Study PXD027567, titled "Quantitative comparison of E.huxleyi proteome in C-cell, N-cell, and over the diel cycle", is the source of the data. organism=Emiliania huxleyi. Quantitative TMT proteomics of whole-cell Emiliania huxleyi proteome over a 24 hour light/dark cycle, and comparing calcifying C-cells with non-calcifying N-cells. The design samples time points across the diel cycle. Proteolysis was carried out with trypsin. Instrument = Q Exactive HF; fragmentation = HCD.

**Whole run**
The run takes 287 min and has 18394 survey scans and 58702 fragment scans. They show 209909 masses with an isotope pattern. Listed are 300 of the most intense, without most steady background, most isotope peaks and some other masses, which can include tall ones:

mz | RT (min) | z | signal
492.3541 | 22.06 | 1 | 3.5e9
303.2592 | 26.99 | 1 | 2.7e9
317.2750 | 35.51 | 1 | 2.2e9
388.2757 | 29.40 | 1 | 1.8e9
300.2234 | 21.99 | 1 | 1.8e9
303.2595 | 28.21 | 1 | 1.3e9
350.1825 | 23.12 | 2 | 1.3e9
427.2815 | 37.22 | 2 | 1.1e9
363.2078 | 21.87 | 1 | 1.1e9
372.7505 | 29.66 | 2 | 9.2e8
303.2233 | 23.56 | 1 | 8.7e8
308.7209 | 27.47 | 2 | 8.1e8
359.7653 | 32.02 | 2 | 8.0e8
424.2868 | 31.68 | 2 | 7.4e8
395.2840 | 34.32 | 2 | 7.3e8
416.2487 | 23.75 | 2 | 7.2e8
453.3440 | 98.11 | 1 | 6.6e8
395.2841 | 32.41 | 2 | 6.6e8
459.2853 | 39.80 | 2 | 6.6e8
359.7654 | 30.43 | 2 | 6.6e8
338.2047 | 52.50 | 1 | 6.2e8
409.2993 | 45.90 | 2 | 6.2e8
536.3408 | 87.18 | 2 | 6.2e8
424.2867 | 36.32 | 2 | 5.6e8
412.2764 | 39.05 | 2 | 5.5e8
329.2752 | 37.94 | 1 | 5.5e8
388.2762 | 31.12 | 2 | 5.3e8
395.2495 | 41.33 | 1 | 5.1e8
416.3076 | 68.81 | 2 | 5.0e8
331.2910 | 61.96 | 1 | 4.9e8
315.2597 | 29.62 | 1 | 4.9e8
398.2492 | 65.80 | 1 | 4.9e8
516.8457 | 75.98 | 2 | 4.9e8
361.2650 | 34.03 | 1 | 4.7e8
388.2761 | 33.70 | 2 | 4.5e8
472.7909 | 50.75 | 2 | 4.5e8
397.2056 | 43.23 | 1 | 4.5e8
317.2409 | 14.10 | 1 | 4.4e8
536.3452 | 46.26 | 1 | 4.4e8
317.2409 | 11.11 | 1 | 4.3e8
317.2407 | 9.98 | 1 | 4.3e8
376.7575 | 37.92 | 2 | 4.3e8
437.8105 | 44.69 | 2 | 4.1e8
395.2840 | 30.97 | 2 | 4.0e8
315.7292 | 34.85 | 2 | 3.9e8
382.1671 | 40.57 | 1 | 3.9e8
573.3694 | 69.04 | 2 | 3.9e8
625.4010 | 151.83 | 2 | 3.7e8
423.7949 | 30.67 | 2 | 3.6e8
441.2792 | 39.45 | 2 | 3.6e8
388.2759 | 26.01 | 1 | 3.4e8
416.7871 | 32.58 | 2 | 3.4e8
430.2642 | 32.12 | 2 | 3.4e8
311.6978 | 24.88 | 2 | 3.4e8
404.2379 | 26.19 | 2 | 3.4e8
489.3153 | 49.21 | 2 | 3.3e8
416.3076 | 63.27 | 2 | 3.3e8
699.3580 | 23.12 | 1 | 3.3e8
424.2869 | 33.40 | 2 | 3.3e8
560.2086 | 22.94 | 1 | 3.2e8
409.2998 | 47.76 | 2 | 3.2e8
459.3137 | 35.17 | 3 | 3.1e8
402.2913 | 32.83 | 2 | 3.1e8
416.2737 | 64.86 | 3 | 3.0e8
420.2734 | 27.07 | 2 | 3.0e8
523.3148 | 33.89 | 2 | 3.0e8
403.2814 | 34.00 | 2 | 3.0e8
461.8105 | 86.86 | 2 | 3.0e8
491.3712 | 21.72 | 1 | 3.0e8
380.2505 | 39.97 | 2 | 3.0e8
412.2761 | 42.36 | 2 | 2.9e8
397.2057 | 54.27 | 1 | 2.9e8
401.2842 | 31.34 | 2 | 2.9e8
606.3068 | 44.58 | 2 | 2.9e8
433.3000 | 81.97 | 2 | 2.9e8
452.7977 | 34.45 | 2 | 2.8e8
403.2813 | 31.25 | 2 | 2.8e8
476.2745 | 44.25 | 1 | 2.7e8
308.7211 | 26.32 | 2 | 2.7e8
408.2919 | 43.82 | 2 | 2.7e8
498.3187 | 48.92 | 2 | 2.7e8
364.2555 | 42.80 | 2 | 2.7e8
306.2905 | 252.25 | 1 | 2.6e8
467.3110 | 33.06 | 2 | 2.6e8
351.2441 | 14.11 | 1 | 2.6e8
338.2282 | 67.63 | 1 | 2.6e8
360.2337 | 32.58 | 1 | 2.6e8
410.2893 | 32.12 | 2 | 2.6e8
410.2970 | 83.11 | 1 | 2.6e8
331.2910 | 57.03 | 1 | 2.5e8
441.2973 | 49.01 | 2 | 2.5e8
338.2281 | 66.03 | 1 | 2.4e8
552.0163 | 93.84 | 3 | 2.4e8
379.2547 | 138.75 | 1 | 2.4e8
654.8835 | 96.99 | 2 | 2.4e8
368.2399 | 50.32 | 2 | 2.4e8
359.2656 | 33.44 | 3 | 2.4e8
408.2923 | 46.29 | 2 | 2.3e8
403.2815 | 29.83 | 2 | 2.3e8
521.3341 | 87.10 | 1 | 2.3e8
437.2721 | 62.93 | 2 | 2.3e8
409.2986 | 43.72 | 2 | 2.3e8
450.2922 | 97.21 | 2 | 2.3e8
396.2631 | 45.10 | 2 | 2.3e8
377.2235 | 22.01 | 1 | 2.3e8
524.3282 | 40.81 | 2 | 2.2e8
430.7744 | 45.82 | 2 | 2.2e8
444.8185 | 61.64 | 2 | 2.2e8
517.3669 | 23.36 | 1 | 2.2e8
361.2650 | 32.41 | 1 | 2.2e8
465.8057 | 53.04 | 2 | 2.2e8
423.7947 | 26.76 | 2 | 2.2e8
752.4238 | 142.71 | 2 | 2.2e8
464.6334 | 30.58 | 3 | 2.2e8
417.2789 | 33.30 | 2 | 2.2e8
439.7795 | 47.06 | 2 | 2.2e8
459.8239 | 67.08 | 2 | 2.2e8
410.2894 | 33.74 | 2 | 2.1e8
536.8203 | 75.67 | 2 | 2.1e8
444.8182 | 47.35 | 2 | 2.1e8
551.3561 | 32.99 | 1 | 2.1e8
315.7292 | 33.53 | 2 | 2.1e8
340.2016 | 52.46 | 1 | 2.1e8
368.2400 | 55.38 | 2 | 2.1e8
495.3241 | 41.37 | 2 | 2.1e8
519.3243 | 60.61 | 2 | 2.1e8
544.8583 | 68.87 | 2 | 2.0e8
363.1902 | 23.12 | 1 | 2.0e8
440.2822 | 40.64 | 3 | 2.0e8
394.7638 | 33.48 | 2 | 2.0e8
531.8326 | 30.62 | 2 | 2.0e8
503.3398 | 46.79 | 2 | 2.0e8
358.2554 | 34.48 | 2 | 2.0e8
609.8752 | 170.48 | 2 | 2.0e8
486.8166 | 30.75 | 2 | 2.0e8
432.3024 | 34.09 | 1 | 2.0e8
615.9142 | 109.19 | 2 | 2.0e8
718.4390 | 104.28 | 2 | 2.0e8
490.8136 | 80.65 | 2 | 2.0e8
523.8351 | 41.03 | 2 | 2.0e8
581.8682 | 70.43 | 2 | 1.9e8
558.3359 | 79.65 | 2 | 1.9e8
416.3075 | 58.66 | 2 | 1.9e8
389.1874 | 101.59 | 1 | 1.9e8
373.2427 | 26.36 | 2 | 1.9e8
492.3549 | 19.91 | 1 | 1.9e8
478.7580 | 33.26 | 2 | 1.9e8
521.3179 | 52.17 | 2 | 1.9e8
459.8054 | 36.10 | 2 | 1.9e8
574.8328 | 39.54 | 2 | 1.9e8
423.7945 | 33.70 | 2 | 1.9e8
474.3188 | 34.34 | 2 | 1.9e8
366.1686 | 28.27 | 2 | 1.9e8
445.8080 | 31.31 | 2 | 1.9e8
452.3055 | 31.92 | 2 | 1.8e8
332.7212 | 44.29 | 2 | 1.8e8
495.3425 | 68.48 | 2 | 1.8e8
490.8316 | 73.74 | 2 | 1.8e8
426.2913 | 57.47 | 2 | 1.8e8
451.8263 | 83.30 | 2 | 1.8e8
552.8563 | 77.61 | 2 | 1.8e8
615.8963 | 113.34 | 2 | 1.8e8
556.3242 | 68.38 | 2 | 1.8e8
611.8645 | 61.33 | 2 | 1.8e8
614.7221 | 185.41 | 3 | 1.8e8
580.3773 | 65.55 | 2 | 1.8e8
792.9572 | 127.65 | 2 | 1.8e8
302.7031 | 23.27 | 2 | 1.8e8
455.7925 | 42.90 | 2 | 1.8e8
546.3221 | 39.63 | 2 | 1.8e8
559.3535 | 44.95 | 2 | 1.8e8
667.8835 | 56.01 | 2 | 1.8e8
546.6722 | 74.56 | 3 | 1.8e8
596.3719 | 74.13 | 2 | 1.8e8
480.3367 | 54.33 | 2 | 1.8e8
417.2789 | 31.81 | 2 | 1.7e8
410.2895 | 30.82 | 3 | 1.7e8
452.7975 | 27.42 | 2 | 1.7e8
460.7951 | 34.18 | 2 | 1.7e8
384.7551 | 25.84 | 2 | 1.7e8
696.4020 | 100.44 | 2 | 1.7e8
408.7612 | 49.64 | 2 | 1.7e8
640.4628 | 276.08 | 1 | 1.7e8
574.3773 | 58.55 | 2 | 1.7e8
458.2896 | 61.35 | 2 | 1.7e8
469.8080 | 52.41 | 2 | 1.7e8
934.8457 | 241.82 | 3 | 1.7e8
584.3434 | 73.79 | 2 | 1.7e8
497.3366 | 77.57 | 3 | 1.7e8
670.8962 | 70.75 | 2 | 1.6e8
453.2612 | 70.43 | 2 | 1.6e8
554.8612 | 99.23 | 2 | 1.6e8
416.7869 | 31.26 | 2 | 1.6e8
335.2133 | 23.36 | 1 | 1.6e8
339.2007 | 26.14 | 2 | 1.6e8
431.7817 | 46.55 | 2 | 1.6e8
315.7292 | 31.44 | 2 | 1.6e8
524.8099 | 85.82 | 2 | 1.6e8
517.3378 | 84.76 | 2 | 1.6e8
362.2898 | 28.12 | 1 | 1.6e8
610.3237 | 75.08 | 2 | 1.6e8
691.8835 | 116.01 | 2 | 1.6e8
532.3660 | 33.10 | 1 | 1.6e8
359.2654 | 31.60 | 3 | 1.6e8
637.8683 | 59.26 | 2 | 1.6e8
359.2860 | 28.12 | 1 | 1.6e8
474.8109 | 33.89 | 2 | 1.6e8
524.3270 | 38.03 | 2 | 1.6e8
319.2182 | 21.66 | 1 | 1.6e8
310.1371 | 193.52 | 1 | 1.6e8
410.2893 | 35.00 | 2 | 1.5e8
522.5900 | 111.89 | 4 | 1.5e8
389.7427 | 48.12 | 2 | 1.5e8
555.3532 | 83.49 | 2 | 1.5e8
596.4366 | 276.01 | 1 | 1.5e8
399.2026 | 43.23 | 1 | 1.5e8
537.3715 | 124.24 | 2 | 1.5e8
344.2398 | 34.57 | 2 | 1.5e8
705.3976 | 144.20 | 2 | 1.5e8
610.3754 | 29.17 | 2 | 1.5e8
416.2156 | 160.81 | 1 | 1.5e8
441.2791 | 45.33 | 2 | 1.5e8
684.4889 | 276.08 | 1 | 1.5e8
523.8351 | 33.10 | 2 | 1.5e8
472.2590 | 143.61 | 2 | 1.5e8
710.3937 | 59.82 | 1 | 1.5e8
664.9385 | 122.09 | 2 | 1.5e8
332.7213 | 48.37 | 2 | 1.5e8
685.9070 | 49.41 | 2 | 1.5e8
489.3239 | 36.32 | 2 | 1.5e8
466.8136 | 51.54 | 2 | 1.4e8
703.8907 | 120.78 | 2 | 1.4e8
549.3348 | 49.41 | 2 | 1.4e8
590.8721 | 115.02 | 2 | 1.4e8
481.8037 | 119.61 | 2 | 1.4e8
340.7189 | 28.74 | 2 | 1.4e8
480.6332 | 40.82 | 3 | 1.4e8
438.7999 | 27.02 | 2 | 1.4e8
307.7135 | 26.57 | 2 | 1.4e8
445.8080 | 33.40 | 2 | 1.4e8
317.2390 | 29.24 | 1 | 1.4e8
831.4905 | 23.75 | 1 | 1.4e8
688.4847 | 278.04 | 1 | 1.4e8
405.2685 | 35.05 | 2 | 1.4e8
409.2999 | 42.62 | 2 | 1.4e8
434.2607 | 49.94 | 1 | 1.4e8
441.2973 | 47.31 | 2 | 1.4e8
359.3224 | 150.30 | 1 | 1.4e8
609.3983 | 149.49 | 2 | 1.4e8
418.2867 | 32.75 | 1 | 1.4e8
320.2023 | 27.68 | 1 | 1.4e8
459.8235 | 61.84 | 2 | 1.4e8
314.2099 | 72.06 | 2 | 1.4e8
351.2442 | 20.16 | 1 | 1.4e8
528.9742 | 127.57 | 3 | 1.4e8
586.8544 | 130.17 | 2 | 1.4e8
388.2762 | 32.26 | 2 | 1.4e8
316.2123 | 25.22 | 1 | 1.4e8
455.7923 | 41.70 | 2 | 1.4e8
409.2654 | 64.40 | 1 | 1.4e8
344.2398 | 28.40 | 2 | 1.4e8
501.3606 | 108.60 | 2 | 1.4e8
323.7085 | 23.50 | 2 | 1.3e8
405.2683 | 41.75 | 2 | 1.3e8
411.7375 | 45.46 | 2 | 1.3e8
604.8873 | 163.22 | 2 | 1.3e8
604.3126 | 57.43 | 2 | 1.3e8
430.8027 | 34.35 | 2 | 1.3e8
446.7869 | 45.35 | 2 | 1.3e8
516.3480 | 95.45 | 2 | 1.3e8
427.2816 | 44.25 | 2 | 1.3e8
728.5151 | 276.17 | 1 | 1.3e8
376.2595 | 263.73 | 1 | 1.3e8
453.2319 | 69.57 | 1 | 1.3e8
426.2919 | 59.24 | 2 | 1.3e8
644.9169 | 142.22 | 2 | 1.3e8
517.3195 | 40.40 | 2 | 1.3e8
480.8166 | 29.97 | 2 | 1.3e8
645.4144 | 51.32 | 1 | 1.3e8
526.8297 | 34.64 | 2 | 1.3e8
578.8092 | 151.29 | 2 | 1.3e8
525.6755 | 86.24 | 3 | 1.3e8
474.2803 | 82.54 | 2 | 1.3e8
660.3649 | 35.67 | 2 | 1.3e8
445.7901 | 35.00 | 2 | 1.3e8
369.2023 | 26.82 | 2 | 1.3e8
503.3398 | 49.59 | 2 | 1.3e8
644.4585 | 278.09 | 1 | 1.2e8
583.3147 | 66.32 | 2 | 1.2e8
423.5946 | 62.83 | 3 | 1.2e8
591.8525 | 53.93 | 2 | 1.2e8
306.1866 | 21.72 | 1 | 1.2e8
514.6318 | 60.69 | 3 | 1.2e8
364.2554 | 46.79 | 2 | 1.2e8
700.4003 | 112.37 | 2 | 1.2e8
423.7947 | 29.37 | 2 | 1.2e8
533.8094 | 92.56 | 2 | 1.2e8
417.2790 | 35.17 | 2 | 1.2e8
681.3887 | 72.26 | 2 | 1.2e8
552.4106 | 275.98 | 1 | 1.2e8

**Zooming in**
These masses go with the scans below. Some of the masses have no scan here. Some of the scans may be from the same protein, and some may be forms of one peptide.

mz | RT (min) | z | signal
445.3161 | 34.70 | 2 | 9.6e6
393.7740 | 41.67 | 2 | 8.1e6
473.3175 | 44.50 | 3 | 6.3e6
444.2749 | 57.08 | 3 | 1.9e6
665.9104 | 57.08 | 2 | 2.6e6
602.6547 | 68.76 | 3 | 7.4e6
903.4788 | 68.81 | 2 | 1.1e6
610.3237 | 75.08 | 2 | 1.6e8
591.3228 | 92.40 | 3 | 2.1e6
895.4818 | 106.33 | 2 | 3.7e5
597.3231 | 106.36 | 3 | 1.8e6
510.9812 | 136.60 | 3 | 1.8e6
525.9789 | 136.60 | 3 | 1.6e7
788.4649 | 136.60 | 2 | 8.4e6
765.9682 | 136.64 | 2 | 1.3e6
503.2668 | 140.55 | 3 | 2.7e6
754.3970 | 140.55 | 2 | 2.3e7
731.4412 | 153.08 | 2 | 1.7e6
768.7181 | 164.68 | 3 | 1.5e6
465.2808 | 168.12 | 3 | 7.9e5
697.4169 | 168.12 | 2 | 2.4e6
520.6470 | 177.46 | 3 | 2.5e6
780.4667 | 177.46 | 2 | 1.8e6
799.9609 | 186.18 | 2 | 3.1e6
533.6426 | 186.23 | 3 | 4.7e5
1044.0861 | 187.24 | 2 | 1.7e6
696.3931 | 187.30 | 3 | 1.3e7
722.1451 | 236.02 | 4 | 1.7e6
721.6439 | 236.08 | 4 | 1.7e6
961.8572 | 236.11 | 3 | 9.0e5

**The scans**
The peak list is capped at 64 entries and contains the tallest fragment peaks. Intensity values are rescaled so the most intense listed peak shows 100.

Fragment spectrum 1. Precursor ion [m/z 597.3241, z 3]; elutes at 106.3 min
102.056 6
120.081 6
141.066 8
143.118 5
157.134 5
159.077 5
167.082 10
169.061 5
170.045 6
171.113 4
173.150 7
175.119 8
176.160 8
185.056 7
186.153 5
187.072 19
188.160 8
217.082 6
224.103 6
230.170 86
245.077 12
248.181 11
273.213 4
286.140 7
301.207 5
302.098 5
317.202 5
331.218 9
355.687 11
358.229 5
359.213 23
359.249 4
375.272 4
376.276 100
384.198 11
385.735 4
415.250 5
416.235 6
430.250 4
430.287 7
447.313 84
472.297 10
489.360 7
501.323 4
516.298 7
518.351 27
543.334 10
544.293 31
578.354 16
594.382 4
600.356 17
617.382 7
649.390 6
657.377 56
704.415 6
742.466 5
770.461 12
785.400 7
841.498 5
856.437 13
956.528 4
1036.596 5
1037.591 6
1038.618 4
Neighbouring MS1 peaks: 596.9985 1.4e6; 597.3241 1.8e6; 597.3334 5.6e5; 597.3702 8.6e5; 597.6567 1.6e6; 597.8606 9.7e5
Ions assigned: 102.056: immonium E, 230.170: tag ion, 273.213: a1+, 286.140: int LGD, 301.207: b1+, 358.229: b2+, 359.249: y1-NH3+, 376.276: y1+, 415.250: b3+, 430.287: y2-NH3+, 447.313: y2+, 516.298: a4+, 544.293: b4+, 578.354: y3+, 649.390: y4+, 785.400: b7+, 856.437: b8+
What it could be: {"[TMT6plex]-AGGEPSGALGDAMAK[TMT6plex]": "99%"}

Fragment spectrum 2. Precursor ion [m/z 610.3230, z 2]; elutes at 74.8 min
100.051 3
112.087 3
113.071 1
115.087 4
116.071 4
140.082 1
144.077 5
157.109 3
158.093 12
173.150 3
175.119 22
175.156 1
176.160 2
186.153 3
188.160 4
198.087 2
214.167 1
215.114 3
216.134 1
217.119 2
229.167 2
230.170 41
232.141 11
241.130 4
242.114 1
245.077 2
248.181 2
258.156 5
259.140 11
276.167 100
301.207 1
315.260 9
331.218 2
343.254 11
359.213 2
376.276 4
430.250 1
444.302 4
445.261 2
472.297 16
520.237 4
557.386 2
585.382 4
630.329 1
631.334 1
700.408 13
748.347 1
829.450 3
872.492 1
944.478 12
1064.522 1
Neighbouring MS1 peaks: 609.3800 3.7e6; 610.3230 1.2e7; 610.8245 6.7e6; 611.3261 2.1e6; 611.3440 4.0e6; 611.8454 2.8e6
Ions assigned: none made
What it could be: unknown

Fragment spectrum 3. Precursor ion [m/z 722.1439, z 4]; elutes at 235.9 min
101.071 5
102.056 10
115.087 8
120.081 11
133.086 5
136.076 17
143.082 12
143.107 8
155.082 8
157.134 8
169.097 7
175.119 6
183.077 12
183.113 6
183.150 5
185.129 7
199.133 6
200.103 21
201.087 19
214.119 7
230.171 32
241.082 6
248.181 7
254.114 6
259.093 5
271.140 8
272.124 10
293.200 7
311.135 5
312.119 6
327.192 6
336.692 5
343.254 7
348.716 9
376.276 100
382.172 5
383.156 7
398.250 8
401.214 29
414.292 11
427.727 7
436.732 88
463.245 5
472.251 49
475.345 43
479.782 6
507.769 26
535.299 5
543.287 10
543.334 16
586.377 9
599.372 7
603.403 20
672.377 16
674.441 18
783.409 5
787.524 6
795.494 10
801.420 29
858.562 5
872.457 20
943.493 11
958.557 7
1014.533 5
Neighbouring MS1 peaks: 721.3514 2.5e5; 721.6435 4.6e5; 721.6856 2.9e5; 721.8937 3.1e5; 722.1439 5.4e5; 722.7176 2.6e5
Ions assigned: 101.071: immonium Q, 102.056: immonium E, 214.119: int AAA, 230.171: tag ion, 254.114: int EAA-H2O, 271.140: int AAQ, 272.124: int EAA, 343.254: b1+, 376.276: y1+, 414.292: b2+, 475.345: y2+, 543.334: b3+, 586.377: y3-NH3+, 603.403: y3+, 672.377: b4+, 674.441: y4+, 783.409: b5-H2O+, 787.524: y5+, 801.420: b5+, 858.562: y6+, 872.457: b6+, 943.493: b7+, 1014.533: b8+
What it could be: {"[TMT6plex]-IAEEEAAAAAAQAEAEAQAALAQVK[TMT6plex] via the M+2 peak": "95%"}

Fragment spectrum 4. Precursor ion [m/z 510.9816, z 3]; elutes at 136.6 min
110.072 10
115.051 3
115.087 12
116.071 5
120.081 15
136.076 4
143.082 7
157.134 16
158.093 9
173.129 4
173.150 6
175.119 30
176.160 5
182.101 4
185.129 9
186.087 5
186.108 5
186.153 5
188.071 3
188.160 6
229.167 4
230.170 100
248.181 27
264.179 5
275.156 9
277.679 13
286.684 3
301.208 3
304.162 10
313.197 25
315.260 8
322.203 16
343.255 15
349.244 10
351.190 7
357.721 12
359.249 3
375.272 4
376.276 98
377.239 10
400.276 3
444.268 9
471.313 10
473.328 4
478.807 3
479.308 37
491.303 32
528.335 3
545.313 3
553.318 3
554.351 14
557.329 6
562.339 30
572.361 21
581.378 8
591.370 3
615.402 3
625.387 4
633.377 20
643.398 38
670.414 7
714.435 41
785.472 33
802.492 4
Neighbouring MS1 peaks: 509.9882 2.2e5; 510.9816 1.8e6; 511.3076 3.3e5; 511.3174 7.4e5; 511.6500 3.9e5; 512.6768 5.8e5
Ions assigned: 115.087: int AA-CO, 143.082: int AA, 157.134: int AL-CO, 185.129: int AL, 230.170: tag ion, 315.260: a1+, 343.255: b1+, 359.249: y1-NH3+, 376.276: y1+, 471.313: b2+, 491.303: y2+, 545.313: y3-NH3+, 554.351: b3-H2O+, 562.339: y3+, 572.361: b3+, 615.402: a4+, 625.387: b4-H2O+, 633.377: y4+, 643.398: b4+, 714.435: b5+, 785.472: b6+
What it could be: {"[TMT6plex]-LQTAAALAADK[TMT6plex]": "99%"}

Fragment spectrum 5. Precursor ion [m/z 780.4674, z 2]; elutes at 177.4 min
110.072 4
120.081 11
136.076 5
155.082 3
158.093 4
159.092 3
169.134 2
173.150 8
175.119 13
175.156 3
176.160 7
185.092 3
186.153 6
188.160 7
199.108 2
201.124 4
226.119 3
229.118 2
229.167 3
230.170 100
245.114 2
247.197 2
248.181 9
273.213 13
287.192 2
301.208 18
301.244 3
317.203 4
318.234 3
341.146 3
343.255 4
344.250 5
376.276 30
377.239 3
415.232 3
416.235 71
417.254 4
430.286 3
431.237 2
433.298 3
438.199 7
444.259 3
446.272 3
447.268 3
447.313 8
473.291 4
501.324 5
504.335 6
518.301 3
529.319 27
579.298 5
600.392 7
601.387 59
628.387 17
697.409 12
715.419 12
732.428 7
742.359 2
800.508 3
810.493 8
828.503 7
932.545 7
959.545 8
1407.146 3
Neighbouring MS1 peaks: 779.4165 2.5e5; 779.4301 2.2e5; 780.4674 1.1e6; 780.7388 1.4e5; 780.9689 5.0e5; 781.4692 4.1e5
Ions assigned: 155.082: int PG, 201.124: int SL, 226.119: int PGA, 229.118: int DL, 230.170: tag ion, 273.213: a1+, 301.208: b1+, 376.276: y1+, 416.235: b2+, 430.286: y2-NH3+, 447.313: y2+, 501.324: a3+, 504.335: y3+, 529.319: b3+, 600.392: a4+, 601.387: y4+, 628.387: b4+, 697.409: b5-H2O+, 715.419: b5+, 732.428: y5+, 800.508: a6+, 810.493: b6-H2O+, 828.503: b6+, 932.545: y7+, 959.545: b7+
What it could be: {"[TMT6plex]-ADLVSLMPGAK[TMT6plex]": "99%"}

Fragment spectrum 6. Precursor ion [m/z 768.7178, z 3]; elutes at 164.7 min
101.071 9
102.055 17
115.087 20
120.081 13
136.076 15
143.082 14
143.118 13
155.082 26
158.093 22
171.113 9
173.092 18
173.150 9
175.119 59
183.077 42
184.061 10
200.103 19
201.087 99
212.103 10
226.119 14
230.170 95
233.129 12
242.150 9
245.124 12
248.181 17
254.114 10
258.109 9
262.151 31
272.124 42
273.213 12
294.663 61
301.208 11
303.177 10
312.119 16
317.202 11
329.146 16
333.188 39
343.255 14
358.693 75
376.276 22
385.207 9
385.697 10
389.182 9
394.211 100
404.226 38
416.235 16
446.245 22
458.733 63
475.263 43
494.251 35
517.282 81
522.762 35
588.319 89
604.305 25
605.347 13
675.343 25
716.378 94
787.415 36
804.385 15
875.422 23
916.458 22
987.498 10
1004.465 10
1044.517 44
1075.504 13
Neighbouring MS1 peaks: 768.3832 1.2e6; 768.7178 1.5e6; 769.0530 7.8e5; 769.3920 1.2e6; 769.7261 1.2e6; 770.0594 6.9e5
Ions assigned: 101.071: immonium Q, 102.055: immonium E, 115.087: int AA-CO, 143.082: int AA, 143.118: int GL-CO, 158.093: y1-NH3+, 171.113: int GL, 173.092: int EA-CO, 175.119: y1+, 183.077: int EA-H2O, 200.103: int AQ, 201.087: int EA, 230.170: tag ion, 242.150: int AGL, 245.124: y2-NH3+, 254.114: int EAA-H2O, 258.109: int EAG, 262.151: y2+, 272.124: int EAA, 317.202: b1+, 329.146: int QAE, 333.188: y3+, 385.207: int LAAE, 404.226: y4+, 446.245: b2+, 475.263: y5+, 517.282: b3+, 588.319: b4+, 604.305: y6+, 675.343: y7+, 716.378: b5+, 787.415: b6+, 804.385: y8+, 875.422: y9+, 916.458: b7+, 987.498: b8+, 1004.465: y10+, 1044.517: b9+, 1075.504: y11+
What it could be: {"[TMT6plex]-SEAAQAEAGLAAEAEAEAAASR via the M+1 peak": "99%"}

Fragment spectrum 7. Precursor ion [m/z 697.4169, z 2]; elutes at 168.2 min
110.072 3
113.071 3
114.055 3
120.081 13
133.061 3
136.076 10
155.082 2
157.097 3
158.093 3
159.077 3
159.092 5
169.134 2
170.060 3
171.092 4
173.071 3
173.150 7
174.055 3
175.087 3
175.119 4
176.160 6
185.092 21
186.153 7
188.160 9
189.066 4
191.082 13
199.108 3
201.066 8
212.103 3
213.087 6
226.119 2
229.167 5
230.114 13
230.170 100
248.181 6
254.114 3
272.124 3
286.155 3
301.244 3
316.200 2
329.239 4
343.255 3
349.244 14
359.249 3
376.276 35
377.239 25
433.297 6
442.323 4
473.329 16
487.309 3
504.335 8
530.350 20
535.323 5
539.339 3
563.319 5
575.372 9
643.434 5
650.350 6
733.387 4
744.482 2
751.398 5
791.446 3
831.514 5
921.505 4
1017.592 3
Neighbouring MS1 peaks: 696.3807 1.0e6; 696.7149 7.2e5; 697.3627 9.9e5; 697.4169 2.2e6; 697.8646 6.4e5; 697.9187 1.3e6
Ions assigned: 120.081: immonium F, 159.092: immonium W, 230.170: tag ion, 349.244: a1+, 359.249: y1-NH3+, 376.276: y1+, 377.239: b1+, 473.329: y2+, 530.350: y3+, 535.323: a2+, 563.319: b2+, 643.434: y4+, 650.350: b3+, 733.387: b4-H2O+, 744.482: y5+, 751.398: b4+, 831.514: y6+, 921.505: b6+, 1017.592: y7+
What it could be: {"[TMT6plex]-FWSTLGPK[TMT6plex]": "99%"}

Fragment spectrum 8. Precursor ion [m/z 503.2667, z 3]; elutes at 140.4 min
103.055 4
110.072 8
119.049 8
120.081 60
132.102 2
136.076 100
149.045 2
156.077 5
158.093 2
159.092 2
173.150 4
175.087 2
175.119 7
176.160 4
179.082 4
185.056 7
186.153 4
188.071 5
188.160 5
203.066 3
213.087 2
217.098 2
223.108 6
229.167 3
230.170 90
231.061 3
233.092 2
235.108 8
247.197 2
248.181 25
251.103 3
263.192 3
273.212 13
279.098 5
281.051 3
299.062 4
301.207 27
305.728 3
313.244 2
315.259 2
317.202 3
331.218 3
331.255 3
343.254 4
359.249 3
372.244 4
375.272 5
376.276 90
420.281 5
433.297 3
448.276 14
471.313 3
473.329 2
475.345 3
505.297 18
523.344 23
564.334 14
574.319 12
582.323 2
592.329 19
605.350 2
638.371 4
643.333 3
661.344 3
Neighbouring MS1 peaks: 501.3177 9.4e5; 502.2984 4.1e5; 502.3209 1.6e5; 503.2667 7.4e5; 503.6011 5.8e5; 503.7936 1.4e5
Ions assigned: 120.081: immonium F, 136.076: immonium Y, 203.066: int DD-CO, 223.108: int SY-CO, 230.170: tag ion, 231.061: int DD, 233.092: int SY-H2O, 251.103: int SY, 273.212: a1+, 279.098: int YD, 301.207: b1+, 359.249: y1-NH3+, 376.276: y1+, 420.281: a2+, 448.276: b2+, 505.297: b3+, 523.344: y2+, 564.334: a4+, 574.319: b4-H2O+, 592.329: b4+, 638.371: y3+
What it could be: {"[TMT6plex]-AFGSYDDFK[TMT6plex]": "99%"}

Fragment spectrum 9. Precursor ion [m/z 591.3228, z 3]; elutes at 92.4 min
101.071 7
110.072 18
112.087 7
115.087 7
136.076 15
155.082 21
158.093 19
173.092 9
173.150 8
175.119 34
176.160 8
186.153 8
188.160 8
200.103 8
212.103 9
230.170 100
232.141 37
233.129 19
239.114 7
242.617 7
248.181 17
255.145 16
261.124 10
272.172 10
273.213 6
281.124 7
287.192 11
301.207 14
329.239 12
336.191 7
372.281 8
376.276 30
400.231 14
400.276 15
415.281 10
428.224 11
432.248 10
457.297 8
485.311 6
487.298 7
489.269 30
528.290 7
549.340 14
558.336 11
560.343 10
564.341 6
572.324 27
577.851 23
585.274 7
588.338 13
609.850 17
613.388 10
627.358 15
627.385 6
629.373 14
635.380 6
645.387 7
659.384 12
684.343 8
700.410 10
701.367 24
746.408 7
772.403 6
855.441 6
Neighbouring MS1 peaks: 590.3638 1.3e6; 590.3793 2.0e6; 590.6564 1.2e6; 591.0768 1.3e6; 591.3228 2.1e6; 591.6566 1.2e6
Ions assigned: 101.071: immonium Q, 112.087: immonium R-NH3, 158.093: y1-NH3+, 175.119: y1+, 230.170: tag ion, 329.239: b1+, 372.281: a2+, 400.276: b2+, 457.297: b3+, 487.298: y4+, 558.336: y5+, 572.324: b4+, 629.373: y6+, 700.410: y7+, 701.367: b5+, 772.403: b6+, 855.441: b7-H2O+
What it could be: {"[TMT6plex]-VAGDEATAQAAALQAR": "99%"}

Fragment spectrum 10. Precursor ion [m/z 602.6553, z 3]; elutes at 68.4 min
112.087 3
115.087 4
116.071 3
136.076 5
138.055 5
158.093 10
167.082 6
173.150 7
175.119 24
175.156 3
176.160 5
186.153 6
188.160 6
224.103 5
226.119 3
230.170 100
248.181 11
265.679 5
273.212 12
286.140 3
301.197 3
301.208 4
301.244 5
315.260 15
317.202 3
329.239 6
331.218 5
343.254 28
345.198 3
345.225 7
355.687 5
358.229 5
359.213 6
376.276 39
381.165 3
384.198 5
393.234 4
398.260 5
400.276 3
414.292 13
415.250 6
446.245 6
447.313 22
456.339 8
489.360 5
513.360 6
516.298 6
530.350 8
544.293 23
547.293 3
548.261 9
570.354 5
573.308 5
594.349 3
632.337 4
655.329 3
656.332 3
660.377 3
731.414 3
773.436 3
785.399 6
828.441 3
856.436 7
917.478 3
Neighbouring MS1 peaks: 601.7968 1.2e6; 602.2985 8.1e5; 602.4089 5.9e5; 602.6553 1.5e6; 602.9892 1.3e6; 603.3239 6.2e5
Compared with scan 1, this peptide measures about 15.99 Da heavier. Recurring here: scan 1's b1+, b2+, b3+, b4+, b7+, b8+, y1+ and y2+. Shifted by that mass: scan 1's y3+ to 594.349.
Ions assigned: 230.170: tag ion, 273.212: a1+, 286.140: int LGD, 301.208: b1+, 358.229: b2+, 376.276: y1+, 415.250: b3+, 447.313: y2+, 516.298: a4+, 530.350: y3-CH4SO+, 544.293: b4+, 594.349: y3+, 773.436: y6-CH4SO+, 785.399: b7+, 828.441: a8+, 856.436: b8+
What it could be: {"[TMT6plex]-AGGEPSGALGDAM[Oxidation]AK[TMT6plex]": "99%"}

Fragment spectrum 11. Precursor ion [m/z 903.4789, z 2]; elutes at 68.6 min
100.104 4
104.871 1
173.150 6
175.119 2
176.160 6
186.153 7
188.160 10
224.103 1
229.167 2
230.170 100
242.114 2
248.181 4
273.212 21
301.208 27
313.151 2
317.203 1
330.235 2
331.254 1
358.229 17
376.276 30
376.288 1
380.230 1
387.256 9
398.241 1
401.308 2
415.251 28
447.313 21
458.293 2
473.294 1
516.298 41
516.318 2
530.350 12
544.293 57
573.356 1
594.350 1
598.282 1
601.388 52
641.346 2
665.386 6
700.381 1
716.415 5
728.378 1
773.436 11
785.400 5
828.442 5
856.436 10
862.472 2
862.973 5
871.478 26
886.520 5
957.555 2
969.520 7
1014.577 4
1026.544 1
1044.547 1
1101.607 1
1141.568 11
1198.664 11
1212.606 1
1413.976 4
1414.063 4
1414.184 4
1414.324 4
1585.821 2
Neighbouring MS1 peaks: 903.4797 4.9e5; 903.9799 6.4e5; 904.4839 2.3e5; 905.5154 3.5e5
The same neutral mass as scan 10, in a different charge state and at about the same time. Shared peaks include scan 10's b2+, b3+, b4+, b7+, b8+, y1+, y2+ and y3+.
Ions assigned: 224.103: int PSG-H2O, 230.170: tag ion, 242.114: int PSG, 273.212: a1+, 301.208: b1+, 313.151: int PSGA, 330.235: a2+, 358.229: b2+, 376.276: y1+, 387.256: a3+, 415.251: b3+, 447.313: y2+, 516.298: a4+, 530.350: y3-CH4SO+, 544.293: b4+, 594.350: y3+, 601.388: y4-CH4SO+, 641.346: b5+, 665.386: y4+, 700.381: a6+, 716.415: y5-CH4SO+, 728.378: b6+, 773.436: y6-CH4SO+, 785.400: b7+, 828.442: a8+, 856.436: b8+, 871.478: precursor-CH4SO++, 886.520: y7-CH4SO+, 957.555: y8-CH4SO+, 969.520: b9+, 1014.577: y9-CH4SO+, 1026.544: b10+, 1101.607: y10-CH4SO+, 1141.568: b11+, 1198.664: y11-CH4SO+, 1212.606: b12+
What it could be: {"[TMT6plex]-AGGEPSGALGDAM[Oxidation]AK[TMT6plex]": "99%"}

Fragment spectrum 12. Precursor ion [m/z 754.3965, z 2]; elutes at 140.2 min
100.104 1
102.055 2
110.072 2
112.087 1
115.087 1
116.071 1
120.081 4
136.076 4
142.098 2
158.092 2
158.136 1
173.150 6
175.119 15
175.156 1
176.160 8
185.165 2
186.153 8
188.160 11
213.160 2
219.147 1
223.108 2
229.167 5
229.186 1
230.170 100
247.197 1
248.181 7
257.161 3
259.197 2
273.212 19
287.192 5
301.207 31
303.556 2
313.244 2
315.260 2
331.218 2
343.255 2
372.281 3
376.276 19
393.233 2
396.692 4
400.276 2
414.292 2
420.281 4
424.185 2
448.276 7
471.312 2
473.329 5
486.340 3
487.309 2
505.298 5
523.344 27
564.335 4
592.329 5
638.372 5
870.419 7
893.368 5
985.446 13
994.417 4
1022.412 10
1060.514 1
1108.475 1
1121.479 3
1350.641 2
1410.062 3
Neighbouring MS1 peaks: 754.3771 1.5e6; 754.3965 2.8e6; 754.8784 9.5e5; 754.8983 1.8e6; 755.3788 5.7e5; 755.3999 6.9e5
The same neutral mass as scan 8, in a different charge state and at about the same time. The peaks in common include that scan's b1+, b2+, b3+, b4+, y1+, y2+ and y3+.
Ions assigned: 120.081: immonium F, 136.076: immonium Y, 230.170: tag ion, 273.212: a1+, 301.207: b1+, 376.276: y1+, 420.281: a2+, 448.276: b2+, 505.298: b3+, 523.344: y2+, 564.335: a4+, 592.329: b4+, 638.372: y3+, 870.419: b6+, 985.446: b7+, 1060.514: y7+
What it could be: {"[TMT6plex]-AFGSYDDFK[TMT6plex]": "99%"}

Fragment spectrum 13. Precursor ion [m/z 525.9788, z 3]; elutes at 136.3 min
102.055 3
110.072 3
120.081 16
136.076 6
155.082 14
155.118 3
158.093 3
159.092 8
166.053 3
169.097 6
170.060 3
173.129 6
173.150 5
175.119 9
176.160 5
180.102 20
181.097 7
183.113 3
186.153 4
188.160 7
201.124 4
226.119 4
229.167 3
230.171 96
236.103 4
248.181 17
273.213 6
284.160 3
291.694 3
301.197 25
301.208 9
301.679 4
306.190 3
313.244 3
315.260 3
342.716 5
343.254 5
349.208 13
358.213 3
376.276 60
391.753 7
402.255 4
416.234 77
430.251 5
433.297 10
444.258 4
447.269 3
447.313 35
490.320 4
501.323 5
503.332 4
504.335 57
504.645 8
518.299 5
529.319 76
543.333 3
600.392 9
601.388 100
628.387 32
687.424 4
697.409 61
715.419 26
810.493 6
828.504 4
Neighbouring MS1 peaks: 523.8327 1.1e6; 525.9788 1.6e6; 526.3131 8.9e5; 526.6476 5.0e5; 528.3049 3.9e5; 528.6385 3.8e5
Against scan 5, the neutral mass is about 15.99 Da heavier. Recurring here: scan 5's b3+, b4+, b5+, b6+, y1+, y2+, y3+ and y4+.
Ions assigned: 155.082: int PG, 173.129: int SL-CO, 183.113: int SL-H2O, 201.124: int SL, 226.119: int PGA, 230.171: tag ion, 273.213: a1+, 301.197: y4++, 301.208: b1+, 376.276: y1+, 416.234: b2+, 447.313: y2+, 501.323: a3+, 504.335: y3+, 504.645: precursor-CH4SO+++, 529.319: b3+, 600.392: a4+, 601.388: y4+, 628.387: b4+, 687.424: a5+, 697.409: b5-H2O+, 715.419: b5+, 810.493: b6-H2O+, 828.504: b6+
What it could be: {"[TMT6plex]-ADLVSLM[Oxidation]PGAK[TMT6plex]": "99%"}

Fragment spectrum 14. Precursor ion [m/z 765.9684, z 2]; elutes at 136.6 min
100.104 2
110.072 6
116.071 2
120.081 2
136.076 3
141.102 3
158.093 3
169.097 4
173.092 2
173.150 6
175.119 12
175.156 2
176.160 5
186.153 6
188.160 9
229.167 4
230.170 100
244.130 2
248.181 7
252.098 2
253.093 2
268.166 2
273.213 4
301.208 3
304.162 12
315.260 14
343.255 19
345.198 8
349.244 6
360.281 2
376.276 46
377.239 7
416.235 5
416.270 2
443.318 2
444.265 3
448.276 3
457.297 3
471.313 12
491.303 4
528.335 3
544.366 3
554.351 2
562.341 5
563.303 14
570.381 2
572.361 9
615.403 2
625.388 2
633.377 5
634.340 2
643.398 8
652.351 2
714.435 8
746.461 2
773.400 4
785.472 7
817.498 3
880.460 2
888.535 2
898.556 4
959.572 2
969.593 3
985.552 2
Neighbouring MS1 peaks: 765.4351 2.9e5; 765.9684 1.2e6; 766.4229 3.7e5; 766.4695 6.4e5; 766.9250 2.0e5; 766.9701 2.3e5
The same neutral mass as scan 4, in a different charge state and at about the same time. Shared peaks include scan 4's b3+, b4+, b5+, b6+, y1+, y2+, y3+ and y4+.
Ions assigned: 230.170: tag ion, 244.130: int TAA, 315.260: a1+, 343.255: b1+, 376.276: y1+, 443.318: a2+, 471.313: b2+, 491.303: y2+, 544.366: a3+, 554.351: b3-H2O+, 562.341: y3+, 572.361: b3+, 615.403: a4+, 625.388: b4-H2O+, 633.377: y4+, 643.398: b4+, 714.435: b5+, 746.461: y5+, 785.472: b6+, 817.498: y6+, 888.535: y7+, 898.556: b7+, 959.572: y8+, 969.593: b8+
What it could be: {"[TMT6plex]-LQTAAALAADK[TMT6plex]": "99%"}

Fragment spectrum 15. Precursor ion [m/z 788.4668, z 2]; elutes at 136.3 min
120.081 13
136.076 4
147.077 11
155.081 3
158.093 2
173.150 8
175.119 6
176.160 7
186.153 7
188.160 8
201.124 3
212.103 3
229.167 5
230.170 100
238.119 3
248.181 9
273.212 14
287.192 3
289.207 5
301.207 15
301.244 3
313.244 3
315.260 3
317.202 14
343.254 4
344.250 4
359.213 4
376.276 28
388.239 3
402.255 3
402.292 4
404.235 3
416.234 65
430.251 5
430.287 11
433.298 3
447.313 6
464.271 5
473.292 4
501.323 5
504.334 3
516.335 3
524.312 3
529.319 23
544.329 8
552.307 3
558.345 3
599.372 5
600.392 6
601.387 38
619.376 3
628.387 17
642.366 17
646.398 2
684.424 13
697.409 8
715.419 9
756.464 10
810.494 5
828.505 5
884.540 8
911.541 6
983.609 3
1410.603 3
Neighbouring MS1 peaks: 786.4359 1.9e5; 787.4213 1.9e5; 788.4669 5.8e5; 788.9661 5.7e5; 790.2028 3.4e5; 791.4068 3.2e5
The same neutral mass as scan 13, at another charge and at about the same time. Shared peaks include scan 13's b3+, b4+, b5+, b6+, y1+, y2+, y3+ and y4+.
Ions assigned: 155.081: int PG, 201.124: int SL, 230.170: tag ion, 273.212: a1+, 301.207: b1+, 376.276: y1+, 388.239: a2+, 416.234: b2+, 430.287: y2-NH3+, 447.313: y2+, 501.323: a3+, 504.334: y3+, 524.312: y8++, 529.319: b3+, 600.392: a4+, 601.387: y4+, 628.387: b4+, 684.424: y5-CH4SO+, 697.409: b5-H2O+, 715.419: b5+, 756.464: precursor-CH4SO++, 810.494: b6-H2O+, 828.505: b6+, 884.540: y7-CH4SO+, 911.541: b7-CH4SO+, 983.609: y8-CH4SO+
What it could be: {"[TMT6plex]-ADLVSLM[Oxidation]PGAK[TMT6plex]": "99%"}

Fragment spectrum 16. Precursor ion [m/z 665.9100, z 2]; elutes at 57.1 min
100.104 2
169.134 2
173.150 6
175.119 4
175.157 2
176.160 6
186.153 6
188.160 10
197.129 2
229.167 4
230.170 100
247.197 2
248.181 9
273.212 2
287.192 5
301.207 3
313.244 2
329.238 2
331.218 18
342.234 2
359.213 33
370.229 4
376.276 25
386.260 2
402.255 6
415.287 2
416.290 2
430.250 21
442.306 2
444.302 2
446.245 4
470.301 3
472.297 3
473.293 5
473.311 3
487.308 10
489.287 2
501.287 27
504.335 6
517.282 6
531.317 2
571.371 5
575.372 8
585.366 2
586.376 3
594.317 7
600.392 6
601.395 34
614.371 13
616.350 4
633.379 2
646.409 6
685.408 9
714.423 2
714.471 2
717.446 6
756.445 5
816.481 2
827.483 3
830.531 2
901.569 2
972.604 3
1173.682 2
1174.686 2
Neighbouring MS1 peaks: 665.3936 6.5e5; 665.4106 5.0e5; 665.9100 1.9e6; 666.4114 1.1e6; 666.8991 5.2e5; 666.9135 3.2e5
Ions assigned: 230.170: tag ion, 331.218: a1+, 359.213: b1+, 376.276: y1+, 402.255: a2+, 430.250: b2+, 473.293: a3+, 487.308: y2-NH3+, 501.287: b3+, 504.335: y2+, 575.372: y3+, 586.376: a4+, 614.371: b4+, 646.409: y4+, 685.408: b5+, 717.446: y5+, 756.445: b6+, 827.483: b7+, 830.531: y6+, 901.569: y7+, 972.604: y8+
What it could be: {"[TMT6plex]-EAAIAAAQK[TMT6plex]": "99%"}

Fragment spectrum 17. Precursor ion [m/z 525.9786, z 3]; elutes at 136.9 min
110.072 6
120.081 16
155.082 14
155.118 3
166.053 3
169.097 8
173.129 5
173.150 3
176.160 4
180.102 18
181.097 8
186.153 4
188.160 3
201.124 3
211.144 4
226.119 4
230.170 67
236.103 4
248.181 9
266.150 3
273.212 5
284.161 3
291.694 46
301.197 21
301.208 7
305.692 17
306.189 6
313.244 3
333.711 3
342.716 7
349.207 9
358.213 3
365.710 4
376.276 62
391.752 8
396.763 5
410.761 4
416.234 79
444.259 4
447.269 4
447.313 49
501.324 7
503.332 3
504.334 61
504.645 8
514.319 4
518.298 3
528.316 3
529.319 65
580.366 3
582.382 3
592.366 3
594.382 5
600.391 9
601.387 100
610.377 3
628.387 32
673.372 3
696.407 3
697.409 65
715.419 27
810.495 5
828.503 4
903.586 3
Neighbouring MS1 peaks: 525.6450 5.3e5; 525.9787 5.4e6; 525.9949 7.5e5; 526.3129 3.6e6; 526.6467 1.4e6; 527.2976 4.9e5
Same precursor as scan 13. Recurring here: scan 13's b4+, b5+, b6+, y1+, y2+, y3+, y4+ and y4++.
Ions assigned: 155.082: int PG, 173.129: int SL-CO, 201.124: int SL, 226.119: int PGA, 230.170: tag ion, 273.212: a1+, 301.197: y4++, 301.208: b1+, 376.276: y1+, 416.234: b2+, 447.313: y2+, 501.324: a3+, 504.334: y3+, 504.645: precursor-CH4SO+++, 529.319: b3+, 600.391: a4+, 601.387: y4+, 610.377: b4-H2O+, 628.387: b4+, 697.409: b5-H2O+, 715.419: b5+, 810.495: b6-H2O+, 828.503: b6+
What it could be: {"[TMT6plex]-ADLVSLM[Oxidation]PGAK[TMT6plex]": "99%"}

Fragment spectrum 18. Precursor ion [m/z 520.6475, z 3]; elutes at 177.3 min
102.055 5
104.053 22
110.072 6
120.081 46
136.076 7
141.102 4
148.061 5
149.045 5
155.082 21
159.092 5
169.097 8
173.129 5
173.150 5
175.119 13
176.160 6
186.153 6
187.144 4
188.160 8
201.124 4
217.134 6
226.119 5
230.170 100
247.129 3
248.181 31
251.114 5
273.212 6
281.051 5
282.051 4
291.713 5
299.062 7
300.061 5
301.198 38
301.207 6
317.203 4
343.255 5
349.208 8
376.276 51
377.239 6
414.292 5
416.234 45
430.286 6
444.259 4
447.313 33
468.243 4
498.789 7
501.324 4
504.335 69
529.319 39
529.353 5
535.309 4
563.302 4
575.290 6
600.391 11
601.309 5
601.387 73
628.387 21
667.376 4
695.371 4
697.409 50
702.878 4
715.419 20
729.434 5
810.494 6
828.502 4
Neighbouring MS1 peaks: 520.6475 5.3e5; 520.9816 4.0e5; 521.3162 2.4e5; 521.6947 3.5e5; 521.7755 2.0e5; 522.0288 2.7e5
The same neutral mass as scan 5, in a different charge state and at about the same time. The peaks in common include that scan's b3+, b4+, b5+, b6+, y1+, y2+, y3+ and y4+.
Ions assigned: 104.053: immonium M, 155.082: int PG, 173.129: int SL-CO, 201.124: int SL, 226.119: int PGA, 230.170: tag ion, 273.212: a1+, 301.198: y4++, 301.207: b1+, 376.276: y1+, 416.234: b2+, 430.286: y2-NH3+, 447.313: y2+, 501.324: a3+, 504.335: y3+, 529.319: b3+, 600.391: a4+, 601.387: y4+, 628.387: b4+, 697.409: b5-H2O+, 715.419: b5+, 810.494: b6-H2O+, 828.502: b6+
What it could be: {"[TMT6plex]-ADLVSLMPGAK[TMT6plex]": "99%"}

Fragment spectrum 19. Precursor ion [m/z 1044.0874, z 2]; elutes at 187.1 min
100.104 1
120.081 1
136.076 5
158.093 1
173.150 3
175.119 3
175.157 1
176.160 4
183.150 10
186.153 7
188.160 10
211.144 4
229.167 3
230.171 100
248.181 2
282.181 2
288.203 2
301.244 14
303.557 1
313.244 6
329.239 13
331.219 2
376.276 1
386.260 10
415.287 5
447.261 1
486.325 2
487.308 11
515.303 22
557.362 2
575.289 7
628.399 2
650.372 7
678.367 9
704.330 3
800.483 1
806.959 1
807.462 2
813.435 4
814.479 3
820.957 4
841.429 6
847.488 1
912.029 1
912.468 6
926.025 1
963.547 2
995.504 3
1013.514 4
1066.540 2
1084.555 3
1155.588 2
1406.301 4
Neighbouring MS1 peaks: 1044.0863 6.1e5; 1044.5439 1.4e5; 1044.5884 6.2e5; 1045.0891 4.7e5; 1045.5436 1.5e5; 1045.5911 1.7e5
Ions assigned: 120.081: immonium F, 136.076: immonium Y, 230.171: tag ion, 282.181: int PIA, 301.244: a1+, 329.239: b1+, 386.260: b2+, 447.261: y4+, 486.325: int AGK[TMT6plex], 487.308: a3+, 515.303: b3+, 557.362: int AAGK[TMT6plex], 650.372: a4+, 678.367: b4+, 813.435: a5+, 820.957: b12++, 841.429: b5+, 912.468: b6+, 926.025: b14++, 995.504: b7-H2O+, 1013.514: b7+, 1066.540: b8-H2O+, 1084.555: b8+, 1155.588: b9+
What it could be: {"[TMT6plex]-VGEYYATAAAGK[TMT6plex]PIAF": "99%"}

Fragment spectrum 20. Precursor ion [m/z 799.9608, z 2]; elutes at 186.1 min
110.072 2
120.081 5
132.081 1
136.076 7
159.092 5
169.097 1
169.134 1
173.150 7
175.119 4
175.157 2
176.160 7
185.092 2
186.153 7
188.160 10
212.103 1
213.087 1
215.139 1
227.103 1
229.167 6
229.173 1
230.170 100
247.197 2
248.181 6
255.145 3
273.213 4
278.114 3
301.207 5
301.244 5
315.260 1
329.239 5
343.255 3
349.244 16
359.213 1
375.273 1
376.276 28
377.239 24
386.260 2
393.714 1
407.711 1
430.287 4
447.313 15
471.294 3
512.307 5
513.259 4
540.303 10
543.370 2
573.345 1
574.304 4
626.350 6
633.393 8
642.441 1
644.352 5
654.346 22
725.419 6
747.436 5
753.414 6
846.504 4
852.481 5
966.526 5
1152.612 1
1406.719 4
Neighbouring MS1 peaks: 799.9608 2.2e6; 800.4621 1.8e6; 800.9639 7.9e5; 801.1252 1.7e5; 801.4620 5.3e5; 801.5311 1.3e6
Ions assigned: 120.081: immonium F, 136.076: immonium Y, 159.092: immonium W, 230.170: tag ion, 278.114: int YN, 349.244: a1+, 376.276: y1+, 377.239: b1+, 430.287: y2-NH3+, 447.313: y2+, 512.307: a2+, 540.303: b2+, 626.350: a3+, 633.393: y3+, 654.346: b3+, 725.419: a4+, 747.436: y4+, 753.414: b4+, 846.504: y5+, 852.481: b5+, 966.526: b6+, 1152.612: b7+
What it could be: {"[TMT6plex]-FYNVVNWAK[TMT6plex]": "99%"}

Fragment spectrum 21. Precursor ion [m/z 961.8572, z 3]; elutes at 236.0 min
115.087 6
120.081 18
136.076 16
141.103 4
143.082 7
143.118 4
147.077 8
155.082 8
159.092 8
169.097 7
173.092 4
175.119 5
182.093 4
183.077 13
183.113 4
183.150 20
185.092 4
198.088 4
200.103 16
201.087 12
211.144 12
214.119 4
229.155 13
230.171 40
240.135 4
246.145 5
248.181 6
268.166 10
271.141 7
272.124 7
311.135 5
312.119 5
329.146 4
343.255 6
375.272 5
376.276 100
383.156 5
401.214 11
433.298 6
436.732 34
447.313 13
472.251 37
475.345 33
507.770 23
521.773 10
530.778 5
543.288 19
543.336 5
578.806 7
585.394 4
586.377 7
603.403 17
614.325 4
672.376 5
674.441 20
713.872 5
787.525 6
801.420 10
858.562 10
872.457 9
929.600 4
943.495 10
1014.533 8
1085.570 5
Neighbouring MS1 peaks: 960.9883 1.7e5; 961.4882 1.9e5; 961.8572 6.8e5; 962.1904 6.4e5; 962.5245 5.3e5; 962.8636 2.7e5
Ions assigned: 214.119: int AAA, 230.171: tag ion, 271.141: int AAQ, 272.124: int EAA, 311.135: int QAE-H2O, 329.146: int QAE, 343.255: b1+, 376.276: y1+, 475.345: y2+, 543.336: b3+, 585.394: y3-H2O+, 586.377: y3-NH3+, 603.403: y3+, 672.376: b4+, 674.441: y4+, 787.525: y5+, 801.420: b5+, 858.562: y6+, 872.457: b6+, 929.600: y7+, 943.495: b7+, 1014.533: b8+, 1085.570: b9+
What it could be: {"[TMT6plex]-IAEEEAAAAAAQAEAEAQAALAQVK[TMT6plex]": "99%"}

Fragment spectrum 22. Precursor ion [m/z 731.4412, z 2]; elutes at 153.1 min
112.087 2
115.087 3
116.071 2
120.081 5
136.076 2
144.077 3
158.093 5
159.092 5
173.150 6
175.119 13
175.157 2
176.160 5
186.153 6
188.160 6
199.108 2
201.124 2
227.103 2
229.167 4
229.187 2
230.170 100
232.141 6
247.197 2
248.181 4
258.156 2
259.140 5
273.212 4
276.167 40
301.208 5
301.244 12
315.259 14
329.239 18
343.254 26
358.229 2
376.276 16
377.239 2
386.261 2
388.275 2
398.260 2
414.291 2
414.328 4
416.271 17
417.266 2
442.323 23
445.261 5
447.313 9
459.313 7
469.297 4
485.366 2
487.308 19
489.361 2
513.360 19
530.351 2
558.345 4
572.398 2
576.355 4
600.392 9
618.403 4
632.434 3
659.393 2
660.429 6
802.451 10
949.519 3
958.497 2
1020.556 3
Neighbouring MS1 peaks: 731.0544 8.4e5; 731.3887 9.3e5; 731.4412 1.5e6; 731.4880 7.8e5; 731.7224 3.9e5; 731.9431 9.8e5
Ions assigned: 120.081: immonium F, 230.170: tag ion, 315.259: a1+, 343.254: b1+, 376.276: y1+, 414.328: a2+, 442.323: b2+, 447.313: y2+, 485.366: a3+, 513.360: b3+, 558.345: y3-H2O+, 576.355: y3+, 632.434: a4+, 660.429: b4+, 802.451: y5+, 949.519: y6+, 1020.556: y7+
What it could be: {"[TMT6plex]-LVAFPEEAK[TMT6plex]": "99%"}

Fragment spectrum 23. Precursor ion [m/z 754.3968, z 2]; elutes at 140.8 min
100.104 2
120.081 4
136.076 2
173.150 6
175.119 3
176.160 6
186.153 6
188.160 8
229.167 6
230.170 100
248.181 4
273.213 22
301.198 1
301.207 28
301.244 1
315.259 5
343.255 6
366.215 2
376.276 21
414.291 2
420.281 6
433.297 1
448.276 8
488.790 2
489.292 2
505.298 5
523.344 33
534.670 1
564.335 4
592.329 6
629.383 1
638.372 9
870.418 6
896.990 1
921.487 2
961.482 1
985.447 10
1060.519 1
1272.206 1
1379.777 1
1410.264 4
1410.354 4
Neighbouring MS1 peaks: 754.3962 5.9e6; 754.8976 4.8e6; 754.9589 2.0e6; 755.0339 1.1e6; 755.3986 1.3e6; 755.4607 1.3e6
Same precursor as scan 12. Shared peaks include that scan's b3+, b4+, b6+, b7+, y1+, y2+, y3+ and y7+.
Ions assigned: 120.081: immonium F, 136.076: immonium Y, 230.170: tag ion, 273.213: a1+, 301.207: b1+, 376.276: y1+, 420.281: a2+, 448.276: b2+, 505.298: b3+, 523.344: y2+, 564.335: a4+, 592.329: b4+, 638.372: y3+, 870.418: b6+, 985.447: b7+, 1060.519: y7+
What it could be: {"[TMT6plex]-AFGSYDDFK[TMT6plex]": "99%"}

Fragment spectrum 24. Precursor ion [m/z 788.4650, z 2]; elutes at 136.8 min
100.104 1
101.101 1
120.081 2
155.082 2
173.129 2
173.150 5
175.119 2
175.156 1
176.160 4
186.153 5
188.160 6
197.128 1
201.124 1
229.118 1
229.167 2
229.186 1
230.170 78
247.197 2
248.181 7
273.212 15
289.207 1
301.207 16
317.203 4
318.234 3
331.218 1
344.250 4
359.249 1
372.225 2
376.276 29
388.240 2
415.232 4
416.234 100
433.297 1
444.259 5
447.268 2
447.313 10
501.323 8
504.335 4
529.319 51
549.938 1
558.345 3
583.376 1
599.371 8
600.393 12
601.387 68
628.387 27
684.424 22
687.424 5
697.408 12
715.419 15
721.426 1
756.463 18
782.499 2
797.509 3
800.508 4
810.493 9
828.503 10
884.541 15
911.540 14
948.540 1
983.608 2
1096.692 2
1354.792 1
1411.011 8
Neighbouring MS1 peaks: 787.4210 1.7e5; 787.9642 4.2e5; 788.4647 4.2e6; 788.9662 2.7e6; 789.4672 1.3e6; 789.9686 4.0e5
Same neutral mass as scan 13, in a different charge state and at about the same time. Recurring here: scan 13's b3+, b4+, b5+, b6+, y1+, y2+, y3+ and y4+.
Ions assigned: 155.082: int PG, 173.129: int SL-CO, 201.124: int SL, 229.118: int DL, 230.170: tag ion, 273.212: a1+, 301.207: b1+, 359.249: y1-NH3+, 376.276: y1+, 388.240: a2+, 416.234: b2+, 447.313: y2+, 501.323: a3+, 504.335: y3+, 529.319: b3+, 583.376: y4-H2O+, 600.393: a4+, 601.387: y4+, 628.387: b4+, 684.424: y5-CH4SO+, 687.424: a5+, 697.408: b5-H2O+, 715.419: b5+, 756.463: precursor-CH4SO++, 797.509: y6-CH4SO+, 800.508: a6+, 810.493: b6-H2O+, 828.503: b6+, 884.541: y7-CH4SO+, 911.540: b7-CH4SO+, 948.540: y7+, 983.608: y8-CH4SO+, 1096.692: y9-CH4SO+
What it could be: {"[TMT6plex]-ADLVSLM[Oxidation]PGAK[TMT6plex]": "99%"}

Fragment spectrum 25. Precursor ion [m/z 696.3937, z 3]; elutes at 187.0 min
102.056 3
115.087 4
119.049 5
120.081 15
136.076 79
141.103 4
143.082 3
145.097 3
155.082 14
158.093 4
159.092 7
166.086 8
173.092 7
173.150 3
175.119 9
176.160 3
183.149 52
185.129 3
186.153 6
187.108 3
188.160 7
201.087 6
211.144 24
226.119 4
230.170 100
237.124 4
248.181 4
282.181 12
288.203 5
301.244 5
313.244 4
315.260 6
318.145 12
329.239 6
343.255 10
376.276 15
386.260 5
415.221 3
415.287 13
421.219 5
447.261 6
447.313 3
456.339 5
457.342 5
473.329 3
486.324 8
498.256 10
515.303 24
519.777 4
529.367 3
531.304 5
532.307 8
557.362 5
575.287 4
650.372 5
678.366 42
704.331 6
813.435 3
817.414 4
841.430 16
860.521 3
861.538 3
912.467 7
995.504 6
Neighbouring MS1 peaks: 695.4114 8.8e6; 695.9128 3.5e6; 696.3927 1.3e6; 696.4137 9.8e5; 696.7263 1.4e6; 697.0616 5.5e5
Same neutral mass as scan 19, at another charge and at about the same time. Recurring here: scan 19's b1+, b2+, b3+, b4+, b5+, b6+ and y4+.
Ions assigned: 102.056: immonium E, 120.081: immonium F, 136.076: immonium Y, 166.086: y1+, 230.170: tag ion, 237.124: y2+, 282.181: int PIA, 301.244: a1+, 329.239: b1+, 386.260: b2+, 447.261: y4+, 486.324: int AGK[TMT6plex], 515.303: b3+, 557.362: int AAGK[TMT6plex], 650.372: a4+, 678.366: b4+, 813.435: a5+, 841.430: b5+, 861.538: y6+, 912.467: b6+, 995.504: b7-H2O+
What it could be: {"[TMT6plex]-VGEYYATAAAGK[TMT6plex]PIAF": "99%"}

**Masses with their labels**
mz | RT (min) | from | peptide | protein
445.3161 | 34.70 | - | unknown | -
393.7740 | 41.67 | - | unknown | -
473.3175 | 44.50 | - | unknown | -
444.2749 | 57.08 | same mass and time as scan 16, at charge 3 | [TMT6plex]-EAAIAAAQK[TMT6plex] | Uncharacterized protein (R1FSB1)
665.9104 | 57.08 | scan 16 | [TMT6plex]-EAAIAAAQK[TMT6plex] | Uncharacterized protein (R1FSB1)
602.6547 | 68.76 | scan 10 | [TMT6plex]-AGGEPSGALGDAM[Oxidation]AK[TMT6plex] | SOD2A
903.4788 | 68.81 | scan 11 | [TMT6plex]-AGGEPSGALGDAM[Oxidation]AK[TMT6plex] | SOD2A
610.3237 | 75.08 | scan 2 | unknown | -
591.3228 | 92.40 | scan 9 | [TMT6plex]-VAGDEATAQAAALQAR | Uncharacterized protein (R1FSB1)
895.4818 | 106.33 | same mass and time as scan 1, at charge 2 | [TMT6plex]-AGGEPSGALGDAMAK[TMT6plex] | SOD2A
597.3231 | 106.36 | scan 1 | [TMT6plex]-AGGEPSGALGDAMAK[TMT6plex] | SOD2A
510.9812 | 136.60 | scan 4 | [TMT6plex]-LQTAAALAADK[TMT6plex] | Uncharacterized protein (R1FSB1)
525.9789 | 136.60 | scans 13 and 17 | [TMT6plex]-ADLVSLM[Oxidation]PGAK[TMT6plex] | SOD2A
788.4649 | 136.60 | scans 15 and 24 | [TMT6plex]-ADLVSLM[Oxidation]PGAK[TMT6plex] | SOD2A
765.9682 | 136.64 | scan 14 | [TMT6plex]-LQTAAALAADK[TMT6plex] | Uncharacterized protein (R1FSB1)
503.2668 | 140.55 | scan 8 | [TMT6plex]-AFGSYDDFK[TMT6plex] | SOD2A
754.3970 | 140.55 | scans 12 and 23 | [TMT6plex]-AFGSYDDFK[TMT6plex] | SOD2A
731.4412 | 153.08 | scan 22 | [TMT6plex]-LVAFPEEAK[TMT6plex] | Uncharacterized protein (R1FSB1)
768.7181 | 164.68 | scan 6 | [TMT6plex]-SEAAQAEAGLAAEAEAEAAASR via the M+1 peak | Uncharacterized protein (R1FSB1)
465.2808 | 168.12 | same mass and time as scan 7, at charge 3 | [TMT6plex]-FWSTLGPK[TMT6plex] | SOD2A
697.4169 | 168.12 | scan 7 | [TMT6plex]-FWSTLGPK[TMT6plex] | SOD2A
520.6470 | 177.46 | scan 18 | [TMT6plex]-ADLVSLMPGAK[TMT6plex] | SOD2A
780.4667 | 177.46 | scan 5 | [TMT6plex]-ADLVSLMPGAK[TMT6plex] | SOD2A
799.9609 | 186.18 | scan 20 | [TMT6plex]-FYNVVNWAK[TMT6plex] | SOD2A
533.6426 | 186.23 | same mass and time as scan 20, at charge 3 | [TMT6plex]-FYNVVNWAK[TMT6plex] | SOD2A
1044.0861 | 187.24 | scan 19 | [TMT6plex]-VGEYYATAAAGK[TMT6plex]PIAF | SOD2A
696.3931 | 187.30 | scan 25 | [TMT6plex]-VGEYYATAAAGK[TMT6plex]PIAF | SOD2A
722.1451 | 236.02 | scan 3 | [TMT6plex]-IAEEEAAAAAAQAEAEAQAALAQVK[TMT6plex] via the M+2 peak | Uncharacterized protein (R1FSB1)
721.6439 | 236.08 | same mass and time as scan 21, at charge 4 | [TMT6plex]-IAEEEAAAAAAQAEAEAQAALAQVK[TMT6plex] | Uncharacterized protein (R1FSB1)
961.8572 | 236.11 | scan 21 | [TMT6plex]-IAEEEAAAAAAQAEAEAQAALAQVK[TMT6plex] | Uncharacterized protein (R1FSB1)

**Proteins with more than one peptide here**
- Scans 1, 5, 7, 8, 10, 11, 12, 13, 15, 17, 18, 19, 20, 23, 24 and 25: 6 peptides of superoxide dismutase (SOD2A, R1F8C0). These scans cover residues 118-128, 145-176 and 251-275 of its 275 residues.
- Scans 3, 4, 6, 9, 14, 16, 21 and 22: 6 peptides of Uncharacterized protein (EMIHUDRAFT_447532, R1FSB1). These scans cover residues 44-52, 80-126, 191-206, 210-220 and 236-244 of its 328 residues.